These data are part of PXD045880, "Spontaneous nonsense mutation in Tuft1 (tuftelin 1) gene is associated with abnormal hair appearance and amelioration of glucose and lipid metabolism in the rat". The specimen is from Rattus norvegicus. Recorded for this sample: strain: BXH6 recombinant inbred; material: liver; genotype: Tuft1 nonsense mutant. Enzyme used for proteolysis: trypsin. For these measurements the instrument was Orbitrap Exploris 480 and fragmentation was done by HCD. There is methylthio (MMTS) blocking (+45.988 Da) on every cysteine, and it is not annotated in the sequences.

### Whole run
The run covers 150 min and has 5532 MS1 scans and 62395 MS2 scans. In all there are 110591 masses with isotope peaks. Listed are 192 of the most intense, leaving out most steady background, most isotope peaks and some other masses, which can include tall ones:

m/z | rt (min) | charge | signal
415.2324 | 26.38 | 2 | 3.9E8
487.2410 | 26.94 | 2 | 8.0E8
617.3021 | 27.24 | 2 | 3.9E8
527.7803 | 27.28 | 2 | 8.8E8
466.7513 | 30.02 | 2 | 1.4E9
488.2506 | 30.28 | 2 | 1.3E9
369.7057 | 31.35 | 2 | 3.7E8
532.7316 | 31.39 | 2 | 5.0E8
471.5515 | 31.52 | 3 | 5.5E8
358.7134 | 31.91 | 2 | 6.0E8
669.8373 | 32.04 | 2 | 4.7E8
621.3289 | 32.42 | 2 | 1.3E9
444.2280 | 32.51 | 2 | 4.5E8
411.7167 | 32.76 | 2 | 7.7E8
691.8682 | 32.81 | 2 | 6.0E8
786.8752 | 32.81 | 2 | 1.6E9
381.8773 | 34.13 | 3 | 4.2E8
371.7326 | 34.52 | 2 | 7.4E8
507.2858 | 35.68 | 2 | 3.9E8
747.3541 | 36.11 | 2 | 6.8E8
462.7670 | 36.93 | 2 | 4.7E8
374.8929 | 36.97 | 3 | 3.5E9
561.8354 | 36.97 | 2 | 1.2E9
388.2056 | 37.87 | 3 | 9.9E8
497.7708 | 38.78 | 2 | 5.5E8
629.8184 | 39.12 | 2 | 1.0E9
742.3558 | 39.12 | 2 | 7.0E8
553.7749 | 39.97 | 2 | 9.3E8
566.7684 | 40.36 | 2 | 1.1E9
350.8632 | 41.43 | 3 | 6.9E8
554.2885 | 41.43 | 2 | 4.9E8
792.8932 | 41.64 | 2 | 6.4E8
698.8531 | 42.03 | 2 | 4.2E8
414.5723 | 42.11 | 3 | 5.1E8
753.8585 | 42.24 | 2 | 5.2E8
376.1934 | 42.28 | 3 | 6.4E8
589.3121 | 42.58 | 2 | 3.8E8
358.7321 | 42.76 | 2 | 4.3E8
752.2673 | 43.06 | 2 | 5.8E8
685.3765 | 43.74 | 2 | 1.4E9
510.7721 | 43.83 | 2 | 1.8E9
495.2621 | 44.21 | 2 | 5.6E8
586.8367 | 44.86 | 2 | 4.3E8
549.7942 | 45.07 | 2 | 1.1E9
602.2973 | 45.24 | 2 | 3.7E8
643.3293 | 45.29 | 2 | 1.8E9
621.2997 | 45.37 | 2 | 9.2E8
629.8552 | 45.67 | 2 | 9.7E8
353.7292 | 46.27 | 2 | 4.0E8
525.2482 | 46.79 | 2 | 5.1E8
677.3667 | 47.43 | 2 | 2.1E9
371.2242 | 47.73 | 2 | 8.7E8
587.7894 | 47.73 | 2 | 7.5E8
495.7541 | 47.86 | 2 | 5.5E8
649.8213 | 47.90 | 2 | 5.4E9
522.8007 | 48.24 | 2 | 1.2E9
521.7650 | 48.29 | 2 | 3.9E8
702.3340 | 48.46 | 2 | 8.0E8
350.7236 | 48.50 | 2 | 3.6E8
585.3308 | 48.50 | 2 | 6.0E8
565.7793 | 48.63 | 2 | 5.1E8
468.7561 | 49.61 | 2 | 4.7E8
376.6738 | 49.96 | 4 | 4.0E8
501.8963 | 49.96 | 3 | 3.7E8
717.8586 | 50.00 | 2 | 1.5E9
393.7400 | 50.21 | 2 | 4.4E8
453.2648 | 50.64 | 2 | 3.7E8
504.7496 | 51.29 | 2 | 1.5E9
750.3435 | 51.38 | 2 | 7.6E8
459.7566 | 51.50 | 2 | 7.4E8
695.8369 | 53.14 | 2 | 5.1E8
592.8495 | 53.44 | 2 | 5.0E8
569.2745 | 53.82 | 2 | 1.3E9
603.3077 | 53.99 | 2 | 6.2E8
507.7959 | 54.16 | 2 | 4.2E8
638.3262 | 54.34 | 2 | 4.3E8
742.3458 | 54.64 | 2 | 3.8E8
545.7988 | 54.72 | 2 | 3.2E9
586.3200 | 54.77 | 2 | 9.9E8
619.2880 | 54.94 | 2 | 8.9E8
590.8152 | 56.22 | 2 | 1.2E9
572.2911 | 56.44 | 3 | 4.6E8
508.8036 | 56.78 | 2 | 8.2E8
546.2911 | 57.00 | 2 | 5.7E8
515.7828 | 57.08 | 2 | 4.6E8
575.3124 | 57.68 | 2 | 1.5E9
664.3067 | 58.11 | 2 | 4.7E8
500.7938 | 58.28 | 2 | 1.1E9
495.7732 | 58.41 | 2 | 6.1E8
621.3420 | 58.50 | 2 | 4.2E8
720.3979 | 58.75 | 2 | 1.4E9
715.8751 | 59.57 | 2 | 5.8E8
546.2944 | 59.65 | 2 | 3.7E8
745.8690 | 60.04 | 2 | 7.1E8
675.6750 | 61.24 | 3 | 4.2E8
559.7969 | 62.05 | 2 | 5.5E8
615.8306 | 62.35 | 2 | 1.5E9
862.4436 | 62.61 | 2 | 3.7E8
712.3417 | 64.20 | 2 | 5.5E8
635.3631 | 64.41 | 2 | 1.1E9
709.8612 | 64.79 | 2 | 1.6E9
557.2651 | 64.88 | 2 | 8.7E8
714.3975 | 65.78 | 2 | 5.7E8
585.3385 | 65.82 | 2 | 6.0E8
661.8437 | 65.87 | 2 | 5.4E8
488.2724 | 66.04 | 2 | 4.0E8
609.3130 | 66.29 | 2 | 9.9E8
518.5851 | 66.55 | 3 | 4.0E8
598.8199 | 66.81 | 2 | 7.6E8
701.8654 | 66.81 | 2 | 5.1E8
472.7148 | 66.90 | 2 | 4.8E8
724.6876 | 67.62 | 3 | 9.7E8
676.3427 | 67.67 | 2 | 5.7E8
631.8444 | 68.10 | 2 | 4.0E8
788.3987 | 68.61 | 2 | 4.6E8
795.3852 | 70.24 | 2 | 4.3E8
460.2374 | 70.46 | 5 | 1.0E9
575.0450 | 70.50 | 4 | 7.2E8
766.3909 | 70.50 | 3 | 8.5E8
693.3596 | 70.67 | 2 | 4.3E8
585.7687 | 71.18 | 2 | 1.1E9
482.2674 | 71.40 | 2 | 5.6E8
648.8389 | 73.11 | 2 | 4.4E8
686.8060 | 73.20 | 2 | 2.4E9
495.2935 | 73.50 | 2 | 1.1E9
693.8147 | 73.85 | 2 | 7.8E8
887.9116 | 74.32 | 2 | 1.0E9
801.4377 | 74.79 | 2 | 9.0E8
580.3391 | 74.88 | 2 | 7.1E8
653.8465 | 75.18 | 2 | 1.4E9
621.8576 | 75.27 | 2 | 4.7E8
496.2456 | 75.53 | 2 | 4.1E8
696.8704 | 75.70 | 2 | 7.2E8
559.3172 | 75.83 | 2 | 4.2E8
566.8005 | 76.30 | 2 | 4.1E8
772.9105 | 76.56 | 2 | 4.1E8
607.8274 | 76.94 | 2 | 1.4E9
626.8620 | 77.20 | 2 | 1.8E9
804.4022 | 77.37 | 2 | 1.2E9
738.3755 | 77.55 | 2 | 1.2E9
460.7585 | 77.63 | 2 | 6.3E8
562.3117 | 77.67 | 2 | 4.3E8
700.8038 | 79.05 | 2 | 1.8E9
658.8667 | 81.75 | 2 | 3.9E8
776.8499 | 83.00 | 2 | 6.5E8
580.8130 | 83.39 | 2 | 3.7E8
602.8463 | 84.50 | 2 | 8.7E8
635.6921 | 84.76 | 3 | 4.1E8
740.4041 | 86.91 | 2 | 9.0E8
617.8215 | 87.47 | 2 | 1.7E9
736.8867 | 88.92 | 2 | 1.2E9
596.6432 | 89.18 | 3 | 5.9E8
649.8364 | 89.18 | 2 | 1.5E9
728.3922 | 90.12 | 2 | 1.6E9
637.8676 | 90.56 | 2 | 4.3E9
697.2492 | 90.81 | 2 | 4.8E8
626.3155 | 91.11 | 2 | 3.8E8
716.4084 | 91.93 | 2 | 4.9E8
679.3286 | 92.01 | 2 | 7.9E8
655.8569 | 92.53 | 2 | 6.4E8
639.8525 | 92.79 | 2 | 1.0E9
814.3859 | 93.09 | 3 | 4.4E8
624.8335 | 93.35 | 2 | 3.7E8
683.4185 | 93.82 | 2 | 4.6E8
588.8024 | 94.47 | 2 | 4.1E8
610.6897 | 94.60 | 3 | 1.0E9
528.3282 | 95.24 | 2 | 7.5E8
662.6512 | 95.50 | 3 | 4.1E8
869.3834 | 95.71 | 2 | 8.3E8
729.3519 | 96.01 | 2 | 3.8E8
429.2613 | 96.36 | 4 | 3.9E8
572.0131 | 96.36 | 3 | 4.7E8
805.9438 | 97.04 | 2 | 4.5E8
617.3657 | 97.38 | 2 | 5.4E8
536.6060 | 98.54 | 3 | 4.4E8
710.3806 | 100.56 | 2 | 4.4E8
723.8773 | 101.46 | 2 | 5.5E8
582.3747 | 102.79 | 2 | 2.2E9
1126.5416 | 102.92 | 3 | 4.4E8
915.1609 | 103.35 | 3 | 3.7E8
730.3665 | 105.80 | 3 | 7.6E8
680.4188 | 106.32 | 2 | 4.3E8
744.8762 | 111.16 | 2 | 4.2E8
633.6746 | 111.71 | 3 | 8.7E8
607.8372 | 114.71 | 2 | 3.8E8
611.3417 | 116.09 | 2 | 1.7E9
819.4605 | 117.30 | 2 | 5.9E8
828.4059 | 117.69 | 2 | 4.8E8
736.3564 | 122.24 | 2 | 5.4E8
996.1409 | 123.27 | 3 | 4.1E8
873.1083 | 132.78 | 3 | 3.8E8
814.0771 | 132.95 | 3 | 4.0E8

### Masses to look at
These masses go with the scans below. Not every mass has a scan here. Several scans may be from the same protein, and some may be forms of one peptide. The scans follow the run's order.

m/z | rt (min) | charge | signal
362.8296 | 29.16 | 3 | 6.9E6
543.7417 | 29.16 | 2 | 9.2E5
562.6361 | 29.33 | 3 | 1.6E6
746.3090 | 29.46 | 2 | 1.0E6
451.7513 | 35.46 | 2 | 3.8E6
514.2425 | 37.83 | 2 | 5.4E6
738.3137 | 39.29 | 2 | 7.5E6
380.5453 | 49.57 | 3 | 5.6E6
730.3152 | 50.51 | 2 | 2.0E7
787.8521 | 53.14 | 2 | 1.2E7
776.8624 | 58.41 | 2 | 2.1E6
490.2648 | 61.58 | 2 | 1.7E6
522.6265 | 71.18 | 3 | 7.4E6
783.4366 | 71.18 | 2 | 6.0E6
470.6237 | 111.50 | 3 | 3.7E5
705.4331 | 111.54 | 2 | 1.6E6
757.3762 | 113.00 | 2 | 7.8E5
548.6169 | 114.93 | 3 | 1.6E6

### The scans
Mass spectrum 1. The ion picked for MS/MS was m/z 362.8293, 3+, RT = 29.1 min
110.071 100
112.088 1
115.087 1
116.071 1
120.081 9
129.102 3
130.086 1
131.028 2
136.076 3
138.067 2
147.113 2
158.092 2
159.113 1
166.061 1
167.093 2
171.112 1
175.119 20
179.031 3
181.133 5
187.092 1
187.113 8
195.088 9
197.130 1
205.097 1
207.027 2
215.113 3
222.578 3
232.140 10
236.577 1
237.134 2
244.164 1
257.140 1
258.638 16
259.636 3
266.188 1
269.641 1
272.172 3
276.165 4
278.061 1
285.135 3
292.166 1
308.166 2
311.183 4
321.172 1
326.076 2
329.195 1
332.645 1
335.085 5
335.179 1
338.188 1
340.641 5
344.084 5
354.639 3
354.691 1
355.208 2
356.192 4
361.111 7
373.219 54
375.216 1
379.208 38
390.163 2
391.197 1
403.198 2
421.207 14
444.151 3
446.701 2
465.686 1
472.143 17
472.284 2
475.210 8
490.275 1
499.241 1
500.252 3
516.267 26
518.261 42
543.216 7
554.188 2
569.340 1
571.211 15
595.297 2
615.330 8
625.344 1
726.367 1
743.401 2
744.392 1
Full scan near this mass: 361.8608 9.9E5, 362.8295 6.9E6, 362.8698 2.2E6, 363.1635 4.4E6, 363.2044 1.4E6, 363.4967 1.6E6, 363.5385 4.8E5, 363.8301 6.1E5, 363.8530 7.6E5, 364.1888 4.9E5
Marked peaks: 175.119: y1+ +R | 232.140: y2+ +G | 379.208: y3+ +F | 516.267: y4+ +H | 258.638: y4++ | 615.330: y5+ +V | 743.401: y6+ +Q | 446.701: y7++ +C | 475.210: y8++ +G | 195.088: b2+ +HG | 344.084: b3+ +C | 472.143: b4+ +Q | 236.577: b4++ | 571.211: b5+ +V | 354.639: b6++ +H | 158.092: y1-NH3+ | 215.113: y2-NH3+ | 499.241: y4-NH3+ | 726.367: y6-NH3+ | 326.076: b3-H2O+ | 554.188: b5-NH3+ | 167.093: a2+ | 444.151: a4+ | 543.216: a5+ | 179.031: internal-GC-CO | 205.097: internal-FG | 207.027: internal-GC | 237.134: internal-VH | 257.140: internal-HF-CO | 278.061: internal-CQ | 285.135: internal-HF | 335.085: internal-GCQ | 110.071: imm(H) | 112.088: imm(R-NH3) | 120.081: imm(F)
Likeliest peptide: HGCQVHFGR
Confidence: 99%

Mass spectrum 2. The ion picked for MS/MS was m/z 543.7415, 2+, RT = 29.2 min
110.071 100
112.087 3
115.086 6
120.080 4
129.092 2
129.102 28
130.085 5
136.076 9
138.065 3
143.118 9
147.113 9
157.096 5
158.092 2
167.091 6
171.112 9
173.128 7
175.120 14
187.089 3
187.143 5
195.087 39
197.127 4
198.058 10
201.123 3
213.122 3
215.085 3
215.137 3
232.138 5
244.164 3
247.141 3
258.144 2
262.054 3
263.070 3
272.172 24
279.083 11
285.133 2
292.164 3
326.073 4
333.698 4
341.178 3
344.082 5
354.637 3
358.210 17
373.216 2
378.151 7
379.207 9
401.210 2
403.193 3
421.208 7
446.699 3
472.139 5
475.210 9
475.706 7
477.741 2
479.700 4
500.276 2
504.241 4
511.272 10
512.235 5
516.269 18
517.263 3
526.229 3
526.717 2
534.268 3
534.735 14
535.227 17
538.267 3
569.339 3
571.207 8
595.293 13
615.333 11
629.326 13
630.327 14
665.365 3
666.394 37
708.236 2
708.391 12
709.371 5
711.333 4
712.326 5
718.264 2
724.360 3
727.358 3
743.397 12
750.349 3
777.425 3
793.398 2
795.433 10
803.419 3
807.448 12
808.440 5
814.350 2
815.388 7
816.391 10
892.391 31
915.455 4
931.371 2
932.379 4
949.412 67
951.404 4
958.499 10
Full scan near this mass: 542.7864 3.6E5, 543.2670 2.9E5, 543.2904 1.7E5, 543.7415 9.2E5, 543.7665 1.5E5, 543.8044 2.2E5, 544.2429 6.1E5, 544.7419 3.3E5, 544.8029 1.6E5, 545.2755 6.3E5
The same neutral mass as scan 1, at another charge and at about the same time. Recurring here: scan 1's y1+, y2+, y3+, y4+, y5+, y6+, y7++ and y8++.
Marked peaks: 175.120: y1+ +R | 232.138: y2+ +G | 379.207: y3+ +F | 516.269: y4+ +H | 615.333: y5+ +V | 743.397: y6+ +Q | 892.391: y7+ +C | 446.699: y7++ | 949.412: y8+ +G | 475.210: y8++ | 195.087: b2+ +HG | 344.082: b3+ +C | 472.139: b4+ +Q | 571.207: b5+ +V | 354.637: b6++ +H | 158.092: y1-NH3+ | 932.379: y8-NH3+ | 326.073: b3-H2O+ | 167.091: a2+ | 534.735: precursor-H2O++ | 535.227: precursor-NH3++ | 285.133: internal-HF | 110.071: imm(H) | 112.087: imm(R-NH3) | 120.080: imm(F)
Likeliest peptide: HGCQVHFGR
Confidence: 99%

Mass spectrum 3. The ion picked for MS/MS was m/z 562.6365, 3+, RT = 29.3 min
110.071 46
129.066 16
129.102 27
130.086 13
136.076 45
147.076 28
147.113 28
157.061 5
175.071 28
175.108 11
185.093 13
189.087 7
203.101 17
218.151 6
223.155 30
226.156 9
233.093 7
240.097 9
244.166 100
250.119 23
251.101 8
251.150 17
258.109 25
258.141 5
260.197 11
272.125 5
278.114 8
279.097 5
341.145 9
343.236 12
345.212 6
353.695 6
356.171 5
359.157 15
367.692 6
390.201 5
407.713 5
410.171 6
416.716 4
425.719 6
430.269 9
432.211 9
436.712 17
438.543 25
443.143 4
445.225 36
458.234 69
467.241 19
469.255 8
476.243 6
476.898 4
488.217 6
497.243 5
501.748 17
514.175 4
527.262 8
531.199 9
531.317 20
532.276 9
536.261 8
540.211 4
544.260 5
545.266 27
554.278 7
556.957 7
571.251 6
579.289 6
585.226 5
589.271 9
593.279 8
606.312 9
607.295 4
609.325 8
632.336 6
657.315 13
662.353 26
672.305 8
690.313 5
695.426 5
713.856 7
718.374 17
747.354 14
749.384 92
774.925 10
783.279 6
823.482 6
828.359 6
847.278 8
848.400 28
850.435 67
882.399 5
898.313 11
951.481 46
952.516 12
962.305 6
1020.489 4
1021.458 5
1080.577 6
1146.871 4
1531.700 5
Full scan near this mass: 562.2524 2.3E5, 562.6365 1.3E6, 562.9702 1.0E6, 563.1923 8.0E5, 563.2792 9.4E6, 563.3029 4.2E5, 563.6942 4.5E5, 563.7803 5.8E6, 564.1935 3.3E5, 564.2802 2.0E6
Marked peaks: 147.113: y1+ +K | 260.197: y2+ +L | 695.426: y6+ | 823.482: y7+ +Q | 952.516: y8+ +E | 1080.577: y9+ +Q | 609.325: y10++ +H | 718.374: y12++ +AF | 774.925: y13++ +I | 251.150: b2+ +HI | 469.255: b4+ +AF | 606.312: b5+ +H | 367.692: b6++ +Q | 432.211: b7++ +E | 593.279: b10++ +QGH | 657.315: b11++ +Q | 713.856: b12++ +L | 129.102: y1-H2O+ | 130.086: y1-NH3+ | 532.276: y9-NH3++ | 223.155: a2+ | 556.957: precursor-NH3+++ | 110.071: imm(H)
Likeliest peptide: HIAFHQEQGHQLLK
Confidence: 99%

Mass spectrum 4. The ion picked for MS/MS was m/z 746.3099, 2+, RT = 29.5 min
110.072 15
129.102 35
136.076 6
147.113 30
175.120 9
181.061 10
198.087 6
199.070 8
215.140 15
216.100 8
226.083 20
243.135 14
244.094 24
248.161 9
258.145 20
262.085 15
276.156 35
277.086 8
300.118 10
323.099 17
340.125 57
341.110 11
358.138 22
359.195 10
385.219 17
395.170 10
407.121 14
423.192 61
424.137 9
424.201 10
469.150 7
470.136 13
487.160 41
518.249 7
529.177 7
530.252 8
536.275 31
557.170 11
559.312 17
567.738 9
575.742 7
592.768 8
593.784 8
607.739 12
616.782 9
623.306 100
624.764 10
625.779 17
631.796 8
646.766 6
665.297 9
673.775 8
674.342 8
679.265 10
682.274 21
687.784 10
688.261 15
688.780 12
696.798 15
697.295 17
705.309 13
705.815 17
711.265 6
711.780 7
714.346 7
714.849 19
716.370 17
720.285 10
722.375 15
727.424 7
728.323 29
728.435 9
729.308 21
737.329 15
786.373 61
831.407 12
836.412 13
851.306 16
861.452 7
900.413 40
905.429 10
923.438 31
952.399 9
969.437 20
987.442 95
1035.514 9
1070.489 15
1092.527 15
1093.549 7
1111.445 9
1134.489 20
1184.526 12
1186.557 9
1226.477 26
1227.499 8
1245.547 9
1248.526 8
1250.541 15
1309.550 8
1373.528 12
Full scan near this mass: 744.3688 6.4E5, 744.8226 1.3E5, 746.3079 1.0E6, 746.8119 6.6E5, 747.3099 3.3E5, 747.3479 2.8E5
Marked peaks: 147.113: y1+ +K | 276.156: y2+ +E | 423.192: y3+ +M(ox) | 536.275: y4+ +L | 623.306: y5+ +S | 786.373: y6+ +Y | 900.413: y7+ +N | 987.442: y8+ +S | 1134.489: y9+ +M(ox) | 567.738: y9++ | 1248.526: y10+ +N | 624.764: y10++ | 244.094: b2+ +EN | 358.138: b3+ +N | 129.102: y1-H2O+ | 258.145: y2-H2O+ | 359.195: y3-CH4SO+ | 559.312: y5-CH4SO+ | 722.375: y6-CH4SO+ | 836.412: y7-CH4SO+ | 969.437: y8-H2O+ | 1070.489: y9-CH4SO+ | 1184.526: y10-CH4SO+ | 592.768: y10-CH4SO++ | 226.083: b2-H2O+ | 340.125: b3-H2O+ | 341.110: b3-NH3+ | 487.160: b4-H2O+ | 851.306: b7-H2O+ | 216.100: a2+ | 262.085: internal-NM(ox) | 277.086: internal-M(ox)E | 136.076: imm(Y)
Likeliest peptide: ENNM(ox)SNYSLM(ox)EK
Confidence: 99%

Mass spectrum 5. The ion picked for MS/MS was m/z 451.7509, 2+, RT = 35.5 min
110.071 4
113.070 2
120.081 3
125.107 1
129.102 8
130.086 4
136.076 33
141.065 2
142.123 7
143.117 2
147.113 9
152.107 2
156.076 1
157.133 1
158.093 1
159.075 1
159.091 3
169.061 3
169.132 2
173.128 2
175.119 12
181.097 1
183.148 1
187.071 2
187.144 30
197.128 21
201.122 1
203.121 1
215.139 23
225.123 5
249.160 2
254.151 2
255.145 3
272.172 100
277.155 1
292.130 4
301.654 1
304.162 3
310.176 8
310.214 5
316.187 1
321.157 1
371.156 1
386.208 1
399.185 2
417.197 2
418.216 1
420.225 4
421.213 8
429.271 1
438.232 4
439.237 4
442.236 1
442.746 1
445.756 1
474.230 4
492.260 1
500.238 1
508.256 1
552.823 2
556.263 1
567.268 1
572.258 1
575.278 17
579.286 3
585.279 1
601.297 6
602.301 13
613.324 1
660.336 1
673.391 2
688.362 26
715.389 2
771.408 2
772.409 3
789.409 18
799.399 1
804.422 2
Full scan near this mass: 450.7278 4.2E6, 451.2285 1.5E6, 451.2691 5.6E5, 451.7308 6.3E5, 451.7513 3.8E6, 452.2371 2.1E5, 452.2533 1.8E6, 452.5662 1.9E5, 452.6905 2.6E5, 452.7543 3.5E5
Marked peaks: 175.119: y1+ +R | 272.172: y2+ +P | 474.230: y4+ +SD | 575.278: y5+ +T | 688.362: y6+ +L | 789.409: y7+ +T | 215.139: b2+ +IT | 429.271: b4+ +LT | 158.093: y1-NH3+ | 255.145: y2-NH3+ | 197.128: b2-H2O+ | 310.214: b3-H2O+ | 613.324: b6-H2O+ | 187.144: a2+ | 442.746: precursor-H2O++ | 316.187: internal-TLT | 417.197: internal-LTSD
Likeliest peptide: ITLTSDPR
Confidence: 99%

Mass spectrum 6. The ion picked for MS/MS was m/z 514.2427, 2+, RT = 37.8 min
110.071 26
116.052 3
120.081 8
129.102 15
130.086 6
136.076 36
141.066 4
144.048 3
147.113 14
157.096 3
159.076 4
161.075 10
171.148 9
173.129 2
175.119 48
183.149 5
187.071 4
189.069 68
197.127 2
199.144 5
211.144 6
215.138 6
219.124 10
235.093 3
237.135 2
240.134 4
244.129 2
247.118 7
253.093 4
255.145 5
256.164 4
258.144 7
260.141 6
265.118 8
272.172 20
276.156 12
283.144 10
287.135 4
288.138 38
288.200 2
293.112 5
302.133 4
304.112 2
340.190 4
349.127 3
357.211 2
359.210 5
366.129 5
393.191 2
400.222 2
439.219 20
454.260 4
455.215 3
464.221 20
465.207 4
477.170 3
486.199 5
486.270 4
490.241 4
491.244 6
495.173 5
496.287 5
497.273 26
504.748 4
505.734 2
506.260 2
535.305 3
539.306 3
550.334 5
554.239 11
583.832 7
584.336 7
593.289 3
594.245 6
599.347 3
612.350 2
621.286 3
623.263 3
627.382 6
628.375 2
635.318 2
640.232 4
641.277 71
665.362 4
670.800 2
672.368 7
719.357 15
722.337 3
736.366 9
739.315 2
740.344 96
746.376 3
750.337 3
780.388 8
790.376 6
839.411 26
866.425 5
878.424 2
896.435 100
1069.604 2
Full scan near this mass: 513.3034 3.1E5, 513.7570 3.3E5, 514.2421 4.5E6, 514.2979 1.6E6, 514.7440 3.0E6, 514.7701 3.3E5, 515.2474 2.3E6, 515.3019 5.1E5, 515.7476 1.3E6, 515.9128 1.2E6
Marked peaks: 147.113: y1+ +K | 276.156: y2+ +E | 439.219: y3+ +Y | 641.277: y5+ +SD | 740.344: y6+ +V | 839.411: y7+ +V | 896.435: y8+ +G | 189.069: b2+ +MG | 288.138: b3+ +V | 129.102: y1-H2O+ | 130.086: y1-NH3+ | 258.144: y2-H2O+ | 623.263: y5-H2O+ | 722.337: y6-H2O+ | 878.424: y8-H2O+ | 161.075: a2+ | 260.141: a3+ | 157.096: internal-GV | 171.148: internal-VV-CO | 199.144: internal-VV | 256.164: internal-GVV | 265.118: internal-YE-CO | 293.112: internal-YE | 302.133: internal-VSD | 366.129: internal-SDY | 495.173: internal-SDYE | 136.076: imm(Y)
Likeliest peptide: MGVVSDYEK
Confidence: 99%

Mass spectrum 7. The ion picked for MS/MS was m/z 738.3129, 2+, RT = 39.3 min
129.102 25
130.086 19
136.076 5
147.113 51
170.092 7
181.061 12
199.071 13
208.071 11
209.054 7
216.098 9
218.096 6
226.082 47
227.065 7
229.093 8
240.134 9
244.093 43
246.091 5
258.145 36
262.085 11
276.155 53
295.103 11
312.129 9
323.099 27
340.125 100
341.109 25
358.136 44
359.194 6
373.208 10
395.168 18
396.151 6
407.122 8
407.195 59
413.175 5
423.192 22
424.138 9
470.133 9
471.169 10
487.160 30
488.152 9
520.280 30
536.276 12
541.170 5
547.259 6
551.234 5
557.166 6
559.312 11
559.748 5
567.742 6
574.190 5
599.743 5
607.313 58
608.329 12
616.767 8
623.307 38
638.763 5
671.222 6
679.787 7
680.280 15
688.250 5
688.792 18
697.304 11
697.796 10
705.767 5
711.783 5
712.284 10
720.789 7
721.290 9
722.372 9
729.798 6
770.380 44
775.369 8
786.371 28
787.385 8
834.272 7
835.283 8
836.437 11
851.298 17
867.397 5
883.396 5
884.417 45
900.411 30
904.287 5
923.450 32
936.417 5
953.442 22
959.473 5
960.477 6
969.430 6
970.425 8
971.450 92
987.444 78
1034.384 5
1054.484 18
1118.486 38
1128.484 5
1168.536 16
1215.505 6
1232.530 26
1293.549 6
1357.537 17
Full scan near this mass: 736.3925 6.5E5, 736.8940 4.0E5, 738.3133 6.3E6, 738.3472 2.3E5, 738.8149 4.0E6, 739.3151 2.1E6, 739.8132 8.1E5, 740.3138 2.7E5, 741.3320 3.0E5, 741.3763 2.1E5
Compared with scan 4, this peptide measures about 15.99 Da lighter. Shared peaks include that scan's b2+, b3+, y1+ and y2+. Shifted by that mass: that scan's y3+ to 407.195, y4+ to 520.280, y5+ to 607.313, y6+ to 770.380, y7+ to 884.417.
Marked peaks: 147.113: y1+ +K | 276.155: y2+ +E | 407.195: y3+ +M | 520.280: y4+ +L | 607.313: y5+ +S | 770.380: y6+ +Y | 884.417: y7+ +N | 971.450: y8+ +S | 1118.486: y9+ +M(ox) | 559.748: y9++ | 1232.530: y10+ +N | 616.767: y10++ | 244.093: b2+ +EN | 358.136: b3+ +N | 129.102: y1-H2O+ | 130.086: y1-NH3+ | 258.145: y2-H2O+ | 867.397: y7-NH3+ | 953.442: y8-H2O+ | 1054.484: y9-CH4SO+ | 551.234: y9-NH3++ | 1168.536: y10-CH4SO+ | 1215.505: y10-NH3+ | 226.082: b2-H2O+ | 227.065: b2-NH3+ | 340.125: b3-H2O+ | 341.109: b3-NH3+ | 487.160: b4-H2O+ | 574.190: b5-H2O+ | 851.298: b7-H2O+ | 216.098: a2+ | 729.798: precursor-NH3++ | 229.093: internal-NN | 262.085: internal-NM(ox) | 136.076: imm(Y)
Likeliest peptide: ENNM(ox)SNYSLMEK
Confidence: 85%
Other possibilities: ENNMSNYSLM(ox)EK [15%]
The doubt is over which residue is modified.

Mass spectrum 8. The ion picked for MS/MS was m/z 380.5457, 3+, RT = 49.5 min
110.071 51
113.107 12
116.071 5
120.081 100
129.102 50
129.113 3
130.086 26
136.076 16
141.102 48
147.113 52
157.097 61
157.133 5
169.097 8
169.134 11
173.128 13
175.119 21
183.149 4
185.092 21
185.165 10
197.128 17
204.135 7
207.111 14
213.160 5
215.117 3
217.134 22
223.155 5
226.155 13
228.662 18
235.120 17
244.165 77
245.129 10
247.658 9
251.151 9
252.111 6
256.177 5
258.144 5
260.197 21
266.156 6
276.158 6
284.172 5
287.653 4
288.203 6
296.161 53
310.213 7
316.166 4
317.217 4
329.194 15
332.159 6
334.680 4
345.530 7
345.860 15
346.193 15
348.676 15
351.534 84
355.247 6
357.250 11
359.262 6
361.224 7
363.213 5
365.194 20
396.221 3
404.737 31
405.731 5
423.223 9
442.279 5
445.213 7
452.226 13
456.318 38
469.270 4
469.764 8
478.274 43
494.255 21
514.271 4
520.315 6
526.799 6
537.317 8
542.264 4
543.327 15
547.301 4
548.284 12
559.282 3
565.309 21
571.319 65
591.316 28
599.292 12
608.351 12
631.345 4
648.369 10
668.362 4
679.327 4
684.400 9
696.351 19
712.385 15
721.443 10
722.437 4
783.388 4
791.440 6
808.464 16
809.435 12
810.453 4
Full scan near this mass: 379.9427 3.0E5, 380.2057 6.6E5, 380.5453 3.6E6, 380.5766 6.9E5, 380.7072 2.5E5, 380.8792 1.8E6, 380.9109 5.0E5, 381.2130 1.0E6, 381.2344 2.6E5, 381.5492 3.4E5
Marked peaks: 147.113: y1+ +K | 244.165: y2+ +P | 357.250: y3+ +I | 247.658: y4++ +H | 608.351: y5+ +N | 721.443: y6+ +L | 361.224: y6++ | 808.464: y7+ +S | 404.737: y7++ | 478.274: y8++ +F | 526.799: y9++ +P | 351.534: y9+++ | 185.092: b2+ +SP | 332.159: b3+ +F | 783.388: b7+ | 129.102: y1-H2O+ | 130.086: y1-NH3+ | 226.155: y2-H2O+ | 791.440: y7-NH3+ | 396.221: y7-NH3++ | 469.270: y8-H2O++ | 469.764: y8-NH3++ | 514.271: b5-H2O+ | 157.097: a2+ | 217.134: internal-PF-CO | 223.155: internal-HI-CO | 245.129: internal-PF | 251.151: internal-HI | 252.111: internal-NH | 365.194: internal-LNH | 452.226: internal-SLNH | 696.351: internal-PFSLNH | 110.071: imm(H) | 120.081: imm(F)
Likeliest peptide: SPFSLNHIPK
Confidence: 99%

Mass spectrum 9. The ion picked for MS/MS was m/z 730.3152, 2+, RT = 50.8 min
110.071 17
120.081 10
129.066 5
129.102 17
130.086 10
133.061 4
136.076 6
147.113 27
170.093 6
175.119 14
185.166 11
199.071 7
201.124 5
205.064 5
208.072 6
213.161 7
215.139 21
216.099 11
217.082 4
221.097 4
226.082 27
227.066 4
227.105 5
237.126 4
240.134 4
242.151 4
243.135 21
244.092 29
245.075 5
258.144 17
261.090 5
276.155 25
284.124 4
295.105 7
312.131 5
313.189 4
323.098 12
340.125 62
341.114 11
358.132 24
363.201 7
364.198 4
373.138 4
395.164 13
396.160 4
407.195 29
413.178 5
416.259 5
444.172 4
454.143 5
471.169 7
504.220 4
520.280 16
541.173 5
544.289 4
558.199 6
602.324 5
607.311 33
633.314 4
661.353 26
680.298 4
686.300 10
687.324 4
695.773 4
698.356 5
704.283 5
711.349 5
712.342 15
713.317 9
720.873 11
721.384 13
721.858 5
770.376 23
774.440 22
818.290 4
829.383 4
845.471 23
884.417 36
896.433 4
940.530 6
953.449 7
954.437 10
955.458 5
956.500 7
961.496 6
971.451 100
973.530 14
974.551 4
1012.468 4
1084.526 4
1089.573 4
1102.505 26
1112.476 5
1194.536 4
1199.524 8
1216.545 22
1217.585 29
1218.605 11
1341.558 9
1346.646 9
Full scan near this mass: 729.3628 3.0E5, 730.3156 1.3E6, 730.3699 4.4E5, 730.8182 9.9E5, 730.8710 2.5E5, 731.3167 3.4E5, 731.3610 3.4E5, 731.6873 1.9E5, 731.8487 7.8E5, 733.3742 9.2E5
Compared with scan 7, the neutral mass is about 16.00 Da lighter. The peaks in common include scan 7's y1+, y2+, y3+, y4+, y5+, y6+, y7+ and y8+.
Marked peaks: 147.113: y1+ +K | 276.155: y2+ +E | 407.195: y3+ +M | 520.280: y4+ +L | 607.311: y5+ +S | 770.376: y6+ +Y | 884.417: y7+ +N | 971.451: y8+ +S | 244.092: b2+ +EN | 358.132: b3+ +N | 129.102: y1-H2O+ | 130.086: y1-NH3+ | 258.144: y2-H2O+ | 226.082: b2-H2O+ | 227.066: b2-NH3+ | 340.125: b3-H2O+ | 471.169: b4-H2O+ | 558.199: b5-H2O+ | 216.099: a2+ | 201.124: internal-SL | 261.090: internal-ME | 136.076: imm(Y)
Likeliest peptide: ENNMSNYSLMEK
Confidence: 99%

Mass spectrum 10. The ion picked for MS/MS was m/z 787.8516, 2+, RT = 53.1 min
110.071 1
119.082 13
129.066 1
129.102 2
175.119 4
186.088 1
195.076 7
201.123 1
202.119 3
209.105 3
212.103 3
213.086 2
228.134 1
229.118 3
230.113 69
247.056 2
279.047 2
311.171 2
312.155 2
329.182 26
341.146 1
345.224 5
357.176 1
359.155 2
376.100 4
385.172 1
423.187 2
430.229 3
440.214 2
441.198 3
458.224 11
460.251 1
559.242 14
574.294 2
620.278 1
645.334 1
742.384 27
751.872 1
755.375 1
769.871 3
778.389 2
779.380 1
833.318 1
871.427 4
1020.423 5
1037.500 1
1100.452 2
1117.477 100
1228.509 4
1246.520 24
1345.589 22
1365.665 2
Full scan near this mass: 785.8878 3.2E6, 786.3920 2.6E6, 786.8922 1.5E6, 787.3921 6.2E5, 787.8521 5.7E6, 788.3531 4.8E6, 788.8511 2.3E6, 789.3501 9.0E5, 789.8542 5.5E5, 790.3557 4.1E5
Marked peaks: 175.119: y1+ +R | 345.224: y3+ +AV | 460.251: y4+ +D | 574.294: y5+ +N | 645.334: y6+ +A | 742.384: y7+ +P | 871.427: y8+ +E | 1020.423: y9+ +C | 1117.477: y10+ +P | 559.242: y10++ | 1246.520: y11+ +E | 1345.589: y12+ +V | 230.113: b2+ +TQ | 329.182: b3+ +V | 458.224: b4+ +E | 833.318: b7+ +PCE | 1100.452: y10-NH3+ | 1228.509: y11-H2O+ | 212.103: b2-H2O+ | 213.086: b2-NH3+ | 311.171: b3-H2O+ | 312.155: b3-NH3+ | 440.214: b4-H2O+ | 441.198: b4-NH3+ | 202.119: a2+ | 430.229: a4+ | 186.088: internal-AN | 201.123: internal-VE-CO | 228.134: internal-QV | 229.118: internal-VE | 247.056: internal-PC | 279.047: internal-CE | 357.176: internal-QVE | 376.100: internal-EPC
Likeliest peptide: TQVEPCEPANDAVR
Confidence: 99%

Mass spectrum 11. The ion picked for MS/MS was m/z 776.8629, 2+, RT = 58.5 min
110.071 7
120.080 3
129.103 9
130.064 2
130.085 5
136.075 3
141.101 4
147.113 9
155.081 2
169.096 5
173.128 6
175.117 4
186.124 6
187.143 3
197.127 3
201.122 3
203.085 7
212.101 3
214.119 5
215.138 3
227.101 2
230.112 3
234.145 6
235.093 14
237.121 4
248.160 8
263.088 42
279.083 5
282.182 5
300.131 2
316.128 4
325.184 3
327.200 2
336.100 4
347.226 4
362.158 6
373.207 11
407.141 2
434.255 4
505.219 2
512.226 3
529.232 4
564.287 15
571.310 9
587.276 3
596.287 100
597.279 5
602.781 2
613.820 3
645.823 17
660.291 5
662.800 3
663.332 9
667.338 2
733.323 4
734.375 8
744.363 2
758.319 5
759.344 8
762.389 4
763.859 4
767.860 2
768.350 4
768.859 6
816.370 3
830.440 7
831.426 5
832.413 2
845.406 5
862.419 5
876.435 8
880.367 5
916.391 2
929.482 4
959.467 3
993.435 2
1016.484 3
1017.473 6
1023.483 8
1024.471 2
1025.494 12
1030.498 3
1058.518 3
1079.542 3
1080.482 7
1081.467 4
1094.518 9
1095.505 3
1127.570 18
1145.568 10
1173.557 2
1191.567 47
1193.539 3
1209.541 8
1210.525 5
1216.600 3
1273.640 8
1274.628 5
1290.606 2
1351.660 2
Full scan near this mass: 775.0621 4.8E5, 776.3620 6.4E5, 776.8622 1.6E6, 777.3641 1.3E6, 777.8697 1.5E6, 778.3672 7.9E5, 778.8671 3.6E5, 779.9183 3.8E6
Marked peaks: 147.113: y1+ +K | 248.160: y2+ +T | 347.226: y3+ +V | 434.255: y4+ +S | 663.332: y6+ +ND | 762.389: y7+ +V | 876.435: y8+ +N | 1023.483: y9+ +M(ox) | 1094.518: y10+ +A | 1191.567: y11+ +P | 596.287: y11++ | 645.823: y12++ +V | 263.088: b2+ +LC | 362.158: b3+ +V | 129.103: y1-H2O+ | 130.085: y1-NH3+ | 1127.570: y11-CH4SO+ | 1173.557: y11-H2O+ | 564.287: y11-CH4SO++ | 587.276: y11-H2O++ | 613.820: y12-CH4SO++ | 235.093: a2+ | 767.860: precursor-H2O++ | 768.350: precursor-NH3++ | 141.101: internal-PA-CO | 169.096: internal-PA | 173.128: internal-VT-CO | 186.124: internal-NV-CO | 197.127: internal-VP | 201.122: internal-VT | 214.119: internal-NV | 768.859: precursor-NH3++ M+1
Likeliest peptide: LCVPAM(ox)NVNDSVTK
Confidence: 99%

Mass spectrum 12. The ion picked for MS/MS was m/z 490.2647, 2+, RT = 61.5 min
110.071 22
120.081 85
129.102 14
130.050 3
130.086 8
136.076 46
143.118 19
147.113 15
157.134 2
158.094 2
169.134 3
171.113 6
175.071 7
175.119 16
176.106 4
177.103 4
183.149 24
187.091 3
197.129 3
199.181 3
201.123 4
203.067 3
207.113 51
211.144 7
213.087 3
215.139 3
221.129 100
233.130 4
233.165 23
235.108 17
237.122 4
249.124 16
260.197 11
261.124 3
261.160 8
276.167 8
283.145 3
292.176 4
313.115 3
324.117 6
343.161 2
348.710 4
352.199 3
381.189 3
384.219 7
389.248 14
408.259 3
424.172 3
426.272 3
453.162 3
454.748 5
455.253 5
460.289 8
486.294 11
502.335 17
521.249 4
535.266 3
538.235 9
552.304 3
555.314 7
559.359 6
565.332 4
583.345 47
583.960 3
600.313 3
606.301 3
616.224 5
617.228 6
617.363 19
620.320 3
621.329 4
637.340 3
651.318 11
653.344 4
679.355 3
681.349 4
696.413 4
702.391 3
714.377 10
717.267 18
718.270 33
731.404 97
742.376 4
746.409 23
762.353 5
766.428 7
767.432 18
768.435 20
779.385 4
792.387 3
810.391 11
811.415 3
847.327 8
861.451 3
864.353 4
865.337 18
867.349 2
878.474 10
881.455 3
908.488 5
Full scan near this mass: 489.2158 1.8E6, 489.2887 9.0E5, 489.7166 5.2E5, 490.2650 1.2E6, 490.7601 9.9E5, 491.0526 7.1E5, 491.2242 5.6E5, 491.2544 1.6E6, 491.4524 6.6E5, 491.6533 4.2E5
Marked peaks: 175.119: y1+ +R | 276.167: y2+ +T | 389.248: y3+ +L | 502.335: y4+ +L | 617.363: y5+ +D | 731.404: y6+ +N | 878.474: y7+ +F | 249.124: b2+ +TF | 158.094: y1-NH3+ | 714.377: y6-NH3+ | 861.451: y7-NH3+ | 221.129: a2+ | 343.161: internal-NDL | 120.081: imm(F)
Likeliest peptide: TFNDLLTR
Confidence: 99%

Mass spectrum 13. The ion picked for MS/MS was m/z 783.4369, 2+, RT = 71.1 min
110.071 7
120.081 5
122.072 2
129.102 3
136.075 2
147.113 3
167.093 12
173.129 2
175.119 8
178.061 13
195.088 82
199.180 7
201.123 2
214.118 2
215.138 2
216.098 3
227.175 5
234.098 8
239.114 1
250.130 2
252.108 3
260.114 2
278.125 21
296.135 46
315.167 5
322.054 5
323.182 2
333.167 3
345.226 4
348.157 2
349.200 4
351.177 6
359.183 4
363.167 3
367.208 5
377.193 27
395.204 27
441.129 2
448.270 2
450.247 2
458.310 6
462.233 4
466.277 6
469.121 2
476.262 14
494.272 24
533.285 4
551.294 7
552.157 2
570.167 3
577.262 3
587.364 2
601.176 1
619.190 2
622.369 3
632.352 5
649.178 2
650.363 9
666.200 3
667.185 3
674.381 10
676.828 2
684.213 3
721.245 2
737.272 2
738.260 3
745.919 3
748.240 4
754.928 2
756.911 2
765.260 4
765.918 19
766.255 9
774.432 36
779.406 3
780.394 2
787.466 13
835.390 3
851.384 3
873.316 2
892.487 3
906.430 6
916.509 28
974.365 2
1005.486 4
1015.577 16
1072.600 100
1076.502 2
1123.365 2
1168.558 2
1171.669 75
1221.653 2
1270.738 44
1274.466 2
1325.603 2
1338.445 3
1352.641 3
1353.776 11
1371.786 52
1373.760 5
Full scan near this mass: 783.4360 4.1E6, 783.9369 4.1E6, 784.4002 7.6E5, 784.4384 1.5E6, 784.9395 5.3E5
Marked peaks: 175.119: y1+ +R | 345.226: y3+ +GI | 458.310: y4+ +I | 674.381: y6+ +SE | 787.466: y7+ +I | 916.509: y8+ +E | 1015.577: y9+ +V | 1072.600: y10+ +G | 1171.669: y11+ +V | 1270.738: y12+ +V | 1371.786: y13+ +T | 754.928: y14++ +H | 195.088: b2+ +GH | 296.135: b3+ +T | 395.204: b4+ +V | 494.272: b5+ +V | 551.294: b6+ +G | 650.363: b7+ +V | 779.406: b8+ +E | 892.487: b9+ +I | 1221.653: b12+ +SEI | 450.247: y8-NH3++ | 1353.776: y13-H2O+ | 745.919: y14-H2O++ | 278.125: b3-H2O+ | 377.193: b4-H2O+ | 476.262: b5-H2O+ | 533.285: b6-H2O+ | 632.352: b7-H2O+ | 167.093: a2+ | 367.208: a4+ | 466.277: a5+ | 622.369: a7+ | 774.432: precursor-H2O++ | 173.129: internal-TV-CO | 201.123: internal-TV | 239.114: internal-HT | 110.071: imm(H)
Likeliest peptide: GHTVVGVEISEIGIR
Confidence: 99%

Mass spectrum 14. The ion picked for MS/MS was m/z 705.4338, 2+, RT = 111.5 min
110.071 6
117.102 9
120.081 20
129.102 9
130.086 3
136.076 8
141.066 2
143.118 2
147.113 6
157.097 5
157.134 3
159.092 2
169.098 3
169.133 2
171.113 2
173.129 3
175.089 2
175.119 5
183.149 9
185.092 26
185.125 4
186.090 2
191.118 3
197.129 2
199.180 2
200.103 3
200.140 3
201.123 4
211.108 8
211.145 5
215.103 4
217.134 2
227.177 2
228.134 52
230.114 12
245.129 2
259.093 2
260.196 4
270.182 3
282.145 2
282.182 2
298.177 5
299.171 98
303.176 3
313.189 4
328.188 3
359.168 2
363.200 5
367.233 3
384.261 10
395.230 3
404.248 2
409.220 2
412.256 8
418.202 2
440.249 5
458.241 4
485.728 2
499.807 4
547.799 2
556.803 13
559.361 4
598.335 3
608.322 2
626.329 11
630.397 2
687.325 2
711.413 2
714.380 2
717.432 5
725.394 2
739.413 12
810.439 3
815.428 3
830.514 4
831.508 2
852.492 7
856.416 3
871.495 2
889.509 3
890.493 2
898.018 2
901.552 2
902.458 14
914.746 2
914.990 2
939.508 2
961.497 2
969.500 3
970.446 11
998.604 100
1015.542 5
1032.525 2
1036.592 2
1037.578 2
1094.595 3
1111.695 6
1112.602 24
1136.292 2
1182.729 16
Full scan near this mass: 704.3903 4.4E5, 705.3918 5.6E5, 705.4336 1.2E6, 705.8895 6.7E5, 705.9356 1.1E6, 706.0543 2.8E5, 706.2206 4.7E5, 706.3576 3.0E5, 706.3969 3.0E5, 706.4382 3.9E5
Marked peaks: 147.113: y1+ +K | 260.196: y2+ +L | 559.361: y4+ +WI | 630.397: y5+ +A | 717.432: y6+ +S | 830.514: y7+ +I | 901.552: y8+ +A | 998.604: y9+ +P | 499.807: y9++ | 1111.695: y10+ +I | 1182.729: y11+ +A | 228.134: b2+ +VQ | 299.171: b3+ +A | 412.256: b4+ +I | 1037.578: b10+ | 129.102: y1-H2O+ | 130.086: y1-NH3+ | 211.108: b2-NH3+ | 282.145: b3-NH3+ | 395.230: b4-NH3+ | 200.140: a2+ | 384.261: a4+ | 169.098: internal-PA | 173.129: internal-IS-CO | 183.149: internal-IP-CO | 199.180: internal-IL-CO | 200.103: internal-QA | 201.123: internal-IS | 211.145: internal-IP | 227.177: internal-IL | 282.182: internal-AIP | 313.189: internal-QAI | 440.249: internal-PAISA | 458.241: internal-ISAW | 626.329: internal-PAISAW | 159.092: imm(W)
Likeliest peptide: VQAIPAISAWILK
Confidence: 99%

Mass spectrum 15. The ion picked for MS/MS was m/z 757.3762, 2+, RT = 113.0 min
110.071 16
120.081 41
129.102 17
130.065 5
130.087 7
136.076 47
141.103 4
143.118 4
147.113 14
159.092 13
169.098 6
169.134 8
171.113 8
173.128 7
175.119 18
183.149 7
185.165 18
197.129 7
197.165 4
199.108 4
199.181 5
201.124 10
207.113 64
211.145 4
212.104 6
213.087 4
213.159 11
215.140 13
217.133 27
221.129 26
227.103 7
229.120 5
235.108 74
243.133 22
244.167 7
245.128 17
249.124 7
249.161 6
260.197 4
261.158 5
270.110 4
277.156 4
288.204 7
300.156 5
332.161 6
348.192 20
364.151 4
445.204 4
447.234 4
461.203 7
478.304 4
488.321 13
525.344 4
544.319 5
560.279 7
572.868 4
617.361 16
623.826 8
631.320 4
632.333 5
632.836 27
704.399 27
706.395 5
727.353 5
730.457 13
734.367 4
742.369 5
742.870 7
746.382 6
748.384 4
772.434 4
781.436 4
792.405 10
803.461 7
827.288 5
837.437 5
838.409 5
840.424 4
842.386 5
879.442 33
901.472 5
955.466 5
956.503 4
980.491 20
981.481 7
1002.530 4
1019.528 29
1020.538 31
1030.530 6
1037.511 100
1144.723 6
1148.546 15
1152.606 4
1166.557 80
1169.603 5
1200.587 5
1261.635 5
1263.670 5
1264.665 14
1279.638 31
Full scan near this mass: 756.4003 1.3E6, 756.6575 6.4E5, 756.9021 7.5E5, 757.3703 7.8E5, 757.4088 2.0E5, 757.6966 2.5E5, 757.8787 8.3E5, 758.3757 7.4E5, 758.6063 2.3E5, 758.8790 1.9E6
Marked peaks: 175.119: y1+ +R | 288.204: y2+ +L | 488.321: y4+ +SL | 617.361: y5+ +E | 879.442: y7+ +CL | 980.491: y8+ +T | 1037.511: y9+ +G | 1166.557: y10+ +E | 1279.638: y11+ +L | 235.108: b2+ +AY | 348.192: b3+ +L | 1148.546: y10-H2O+ | 1261.635: y11-H2O+ | 631.320: y11-H2O++ | 207.113: a2+ | 173.128: internal-SL-CO | 201.124: internal-SL | 215.140: internal-LE-CO | 243.133: internal-LE | 249.161: internal-YL-CO | 277.156: internal-YL | 300.156: internal-LEG | 136.076: imm(Y)
Likeliest peptide: AYLEGTCLESLLR
Confidence: 99%

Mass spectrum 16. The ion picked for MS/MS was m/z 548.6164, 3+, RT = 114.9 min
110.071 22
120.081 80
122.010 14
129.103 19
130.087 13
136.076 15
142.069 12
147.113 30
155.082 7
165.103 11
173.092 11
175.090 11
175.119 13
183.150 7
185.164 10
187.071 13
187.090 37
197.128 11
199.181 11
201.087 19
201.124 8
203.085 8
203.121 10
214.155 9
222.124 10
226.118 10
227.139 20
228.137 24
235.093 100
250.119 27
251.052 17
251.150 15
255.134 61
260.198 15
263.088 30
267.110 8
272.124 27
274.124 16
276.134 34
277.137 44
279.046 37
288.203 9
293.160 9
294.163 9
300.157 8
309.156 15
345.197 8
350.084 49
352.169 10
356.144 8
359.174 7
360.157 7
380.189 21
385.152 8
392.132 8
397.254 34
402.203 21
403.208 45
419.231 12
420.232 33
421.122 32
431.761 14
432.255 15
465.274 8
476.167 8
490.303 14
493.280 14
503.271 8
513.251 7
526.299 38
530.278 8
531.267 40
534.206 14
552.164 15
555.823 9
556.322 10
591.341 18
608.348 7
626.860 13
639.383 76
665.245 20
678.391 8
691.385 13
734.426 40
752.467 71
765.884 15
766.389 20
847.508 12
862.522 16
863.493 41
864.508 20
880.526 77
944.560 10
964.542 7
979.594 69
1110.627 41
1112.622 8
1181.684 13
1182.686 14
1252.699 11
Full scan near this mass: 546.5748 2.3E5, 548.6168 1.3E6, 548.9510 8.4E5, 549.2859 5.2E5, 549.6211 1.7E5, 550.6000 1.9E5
Marked peaks: 147.113: y1+ +K | 260.198: y2+ +L | 397.254: y3+ +H | 526.299: y4+ +E | 639.383: y5+ +L | 752.467: y6+ +I | 880.526: y7+ +Q | 979.594: y8+ +V | 490.303: y8++ | 1110.627: y9+ +M | 555.823: y9++ | 1181.684: y10+ +A | 591.341: y10++ | 1252.699: y11+ +A | 626.860: y11++ | 691.385: y12++ +E | 765.884: y13++ +C | 263.088: b2+ +LC | 392.132: b3+ +E | 534.206: b5+ +AA | 665.245: b6+ +M | 129.103: y1-H2O+ | 130.087: y1-NH3+ | 862.522: y7-H2O+ | 863.493: y7-NH3+ | 431.761: y7-H2O++ | 432.255: y7-NH3++ | 235.093: a2+ | 173.092: internal-EA-CO | 175.090: internal-AM-CO | 201.087: internal-EA | 203.085: internal-AM | 251.052: internal-CE-CO | 251.150: internal-HL | 267.110: internal-EH | 272.124: internal-EAA | 274.124: internal-AAM | 279.046: internal-CE | 350.084: internal-CEA | 359.174: internal-MVQ | 421.122: internal-CEAA | 493.280: internal-ILEH | 110.071: imm(H) | 556.322: y9++ M+1 | 766.389: y13++ M+1 | 1182.686: y10+ M+1
Likeliest peptide: LCEAAMVQILEHLK
Confidence: 99%

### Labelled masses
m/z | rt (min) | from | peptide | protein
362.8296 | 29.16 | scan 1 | HGCQVHFGR | Gys2
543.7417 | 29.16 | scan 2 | HGCQVHFGR | Gys2
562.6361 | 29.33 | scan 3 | HIAFHQEQGHQLLK | Tpmt
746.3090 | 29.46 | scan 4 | ENNM(ox)SNYSLM(ox)EK | Sult2a2
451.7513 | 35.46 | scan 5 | ITLTSDPR | Ufm1
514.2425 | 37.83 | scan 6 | MGVVSDYEK | Uba5
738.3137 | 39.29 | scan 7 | ENNM(ox)SNYSLMEK (site uncertain) | Sult2a2
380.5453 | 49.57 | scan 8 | SPFSLNHIPK | Gys2
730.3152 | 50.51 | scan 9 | ENNMSNYSLMEK | Sult2a2
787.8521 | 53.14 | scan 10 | TQVEPCEPANDAVR | Gys2
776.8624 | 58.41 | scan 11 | LCVPAM(ox)NVNDSVTK | Ahcyl1
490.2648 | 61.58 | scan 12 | TFNDLLTR | Hpgds
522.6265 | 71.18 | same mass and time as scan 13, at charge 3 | GHTVVGVEISEIGIR | Tpmt
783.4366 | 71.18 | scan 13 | GHTVVGVEISEIGIR | Tpmt
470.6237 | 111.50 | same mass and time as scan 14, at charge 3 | VQAIPAISAWILK | Hpgds
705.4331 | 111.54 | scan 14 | VQAIPAISAWILK | Hpgds
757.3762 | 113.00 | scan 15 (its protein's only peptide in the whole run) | AYLEGTCLESLLR | MHC class Ib alpha chain (O46875) (rests on one peptide)
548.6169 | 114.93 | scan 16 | LCEAAMVQILEHLK | Vps35l

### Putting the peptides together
- Scans 1, 2, 8 and 10: 3 peptides of Glycogen [starch] synthase, liver (Gys2, P17625). These scans cover residues 76-89, 98-106 and 684-693 of its 704 residues.
- Scans 3 and 13: 2 peptides of Thiopurine S-methyltransferase (Tpmt, Q9Z0T0). These scans cover residues 32-45 and 78-92 of its 240 residues.
- Scans 12 and 14: 2 peptides of Hematopoietic prostaglandin D synthase (Hpgds, O35543). These scans cover residues 115-122 and 181-193 of its 199 residues.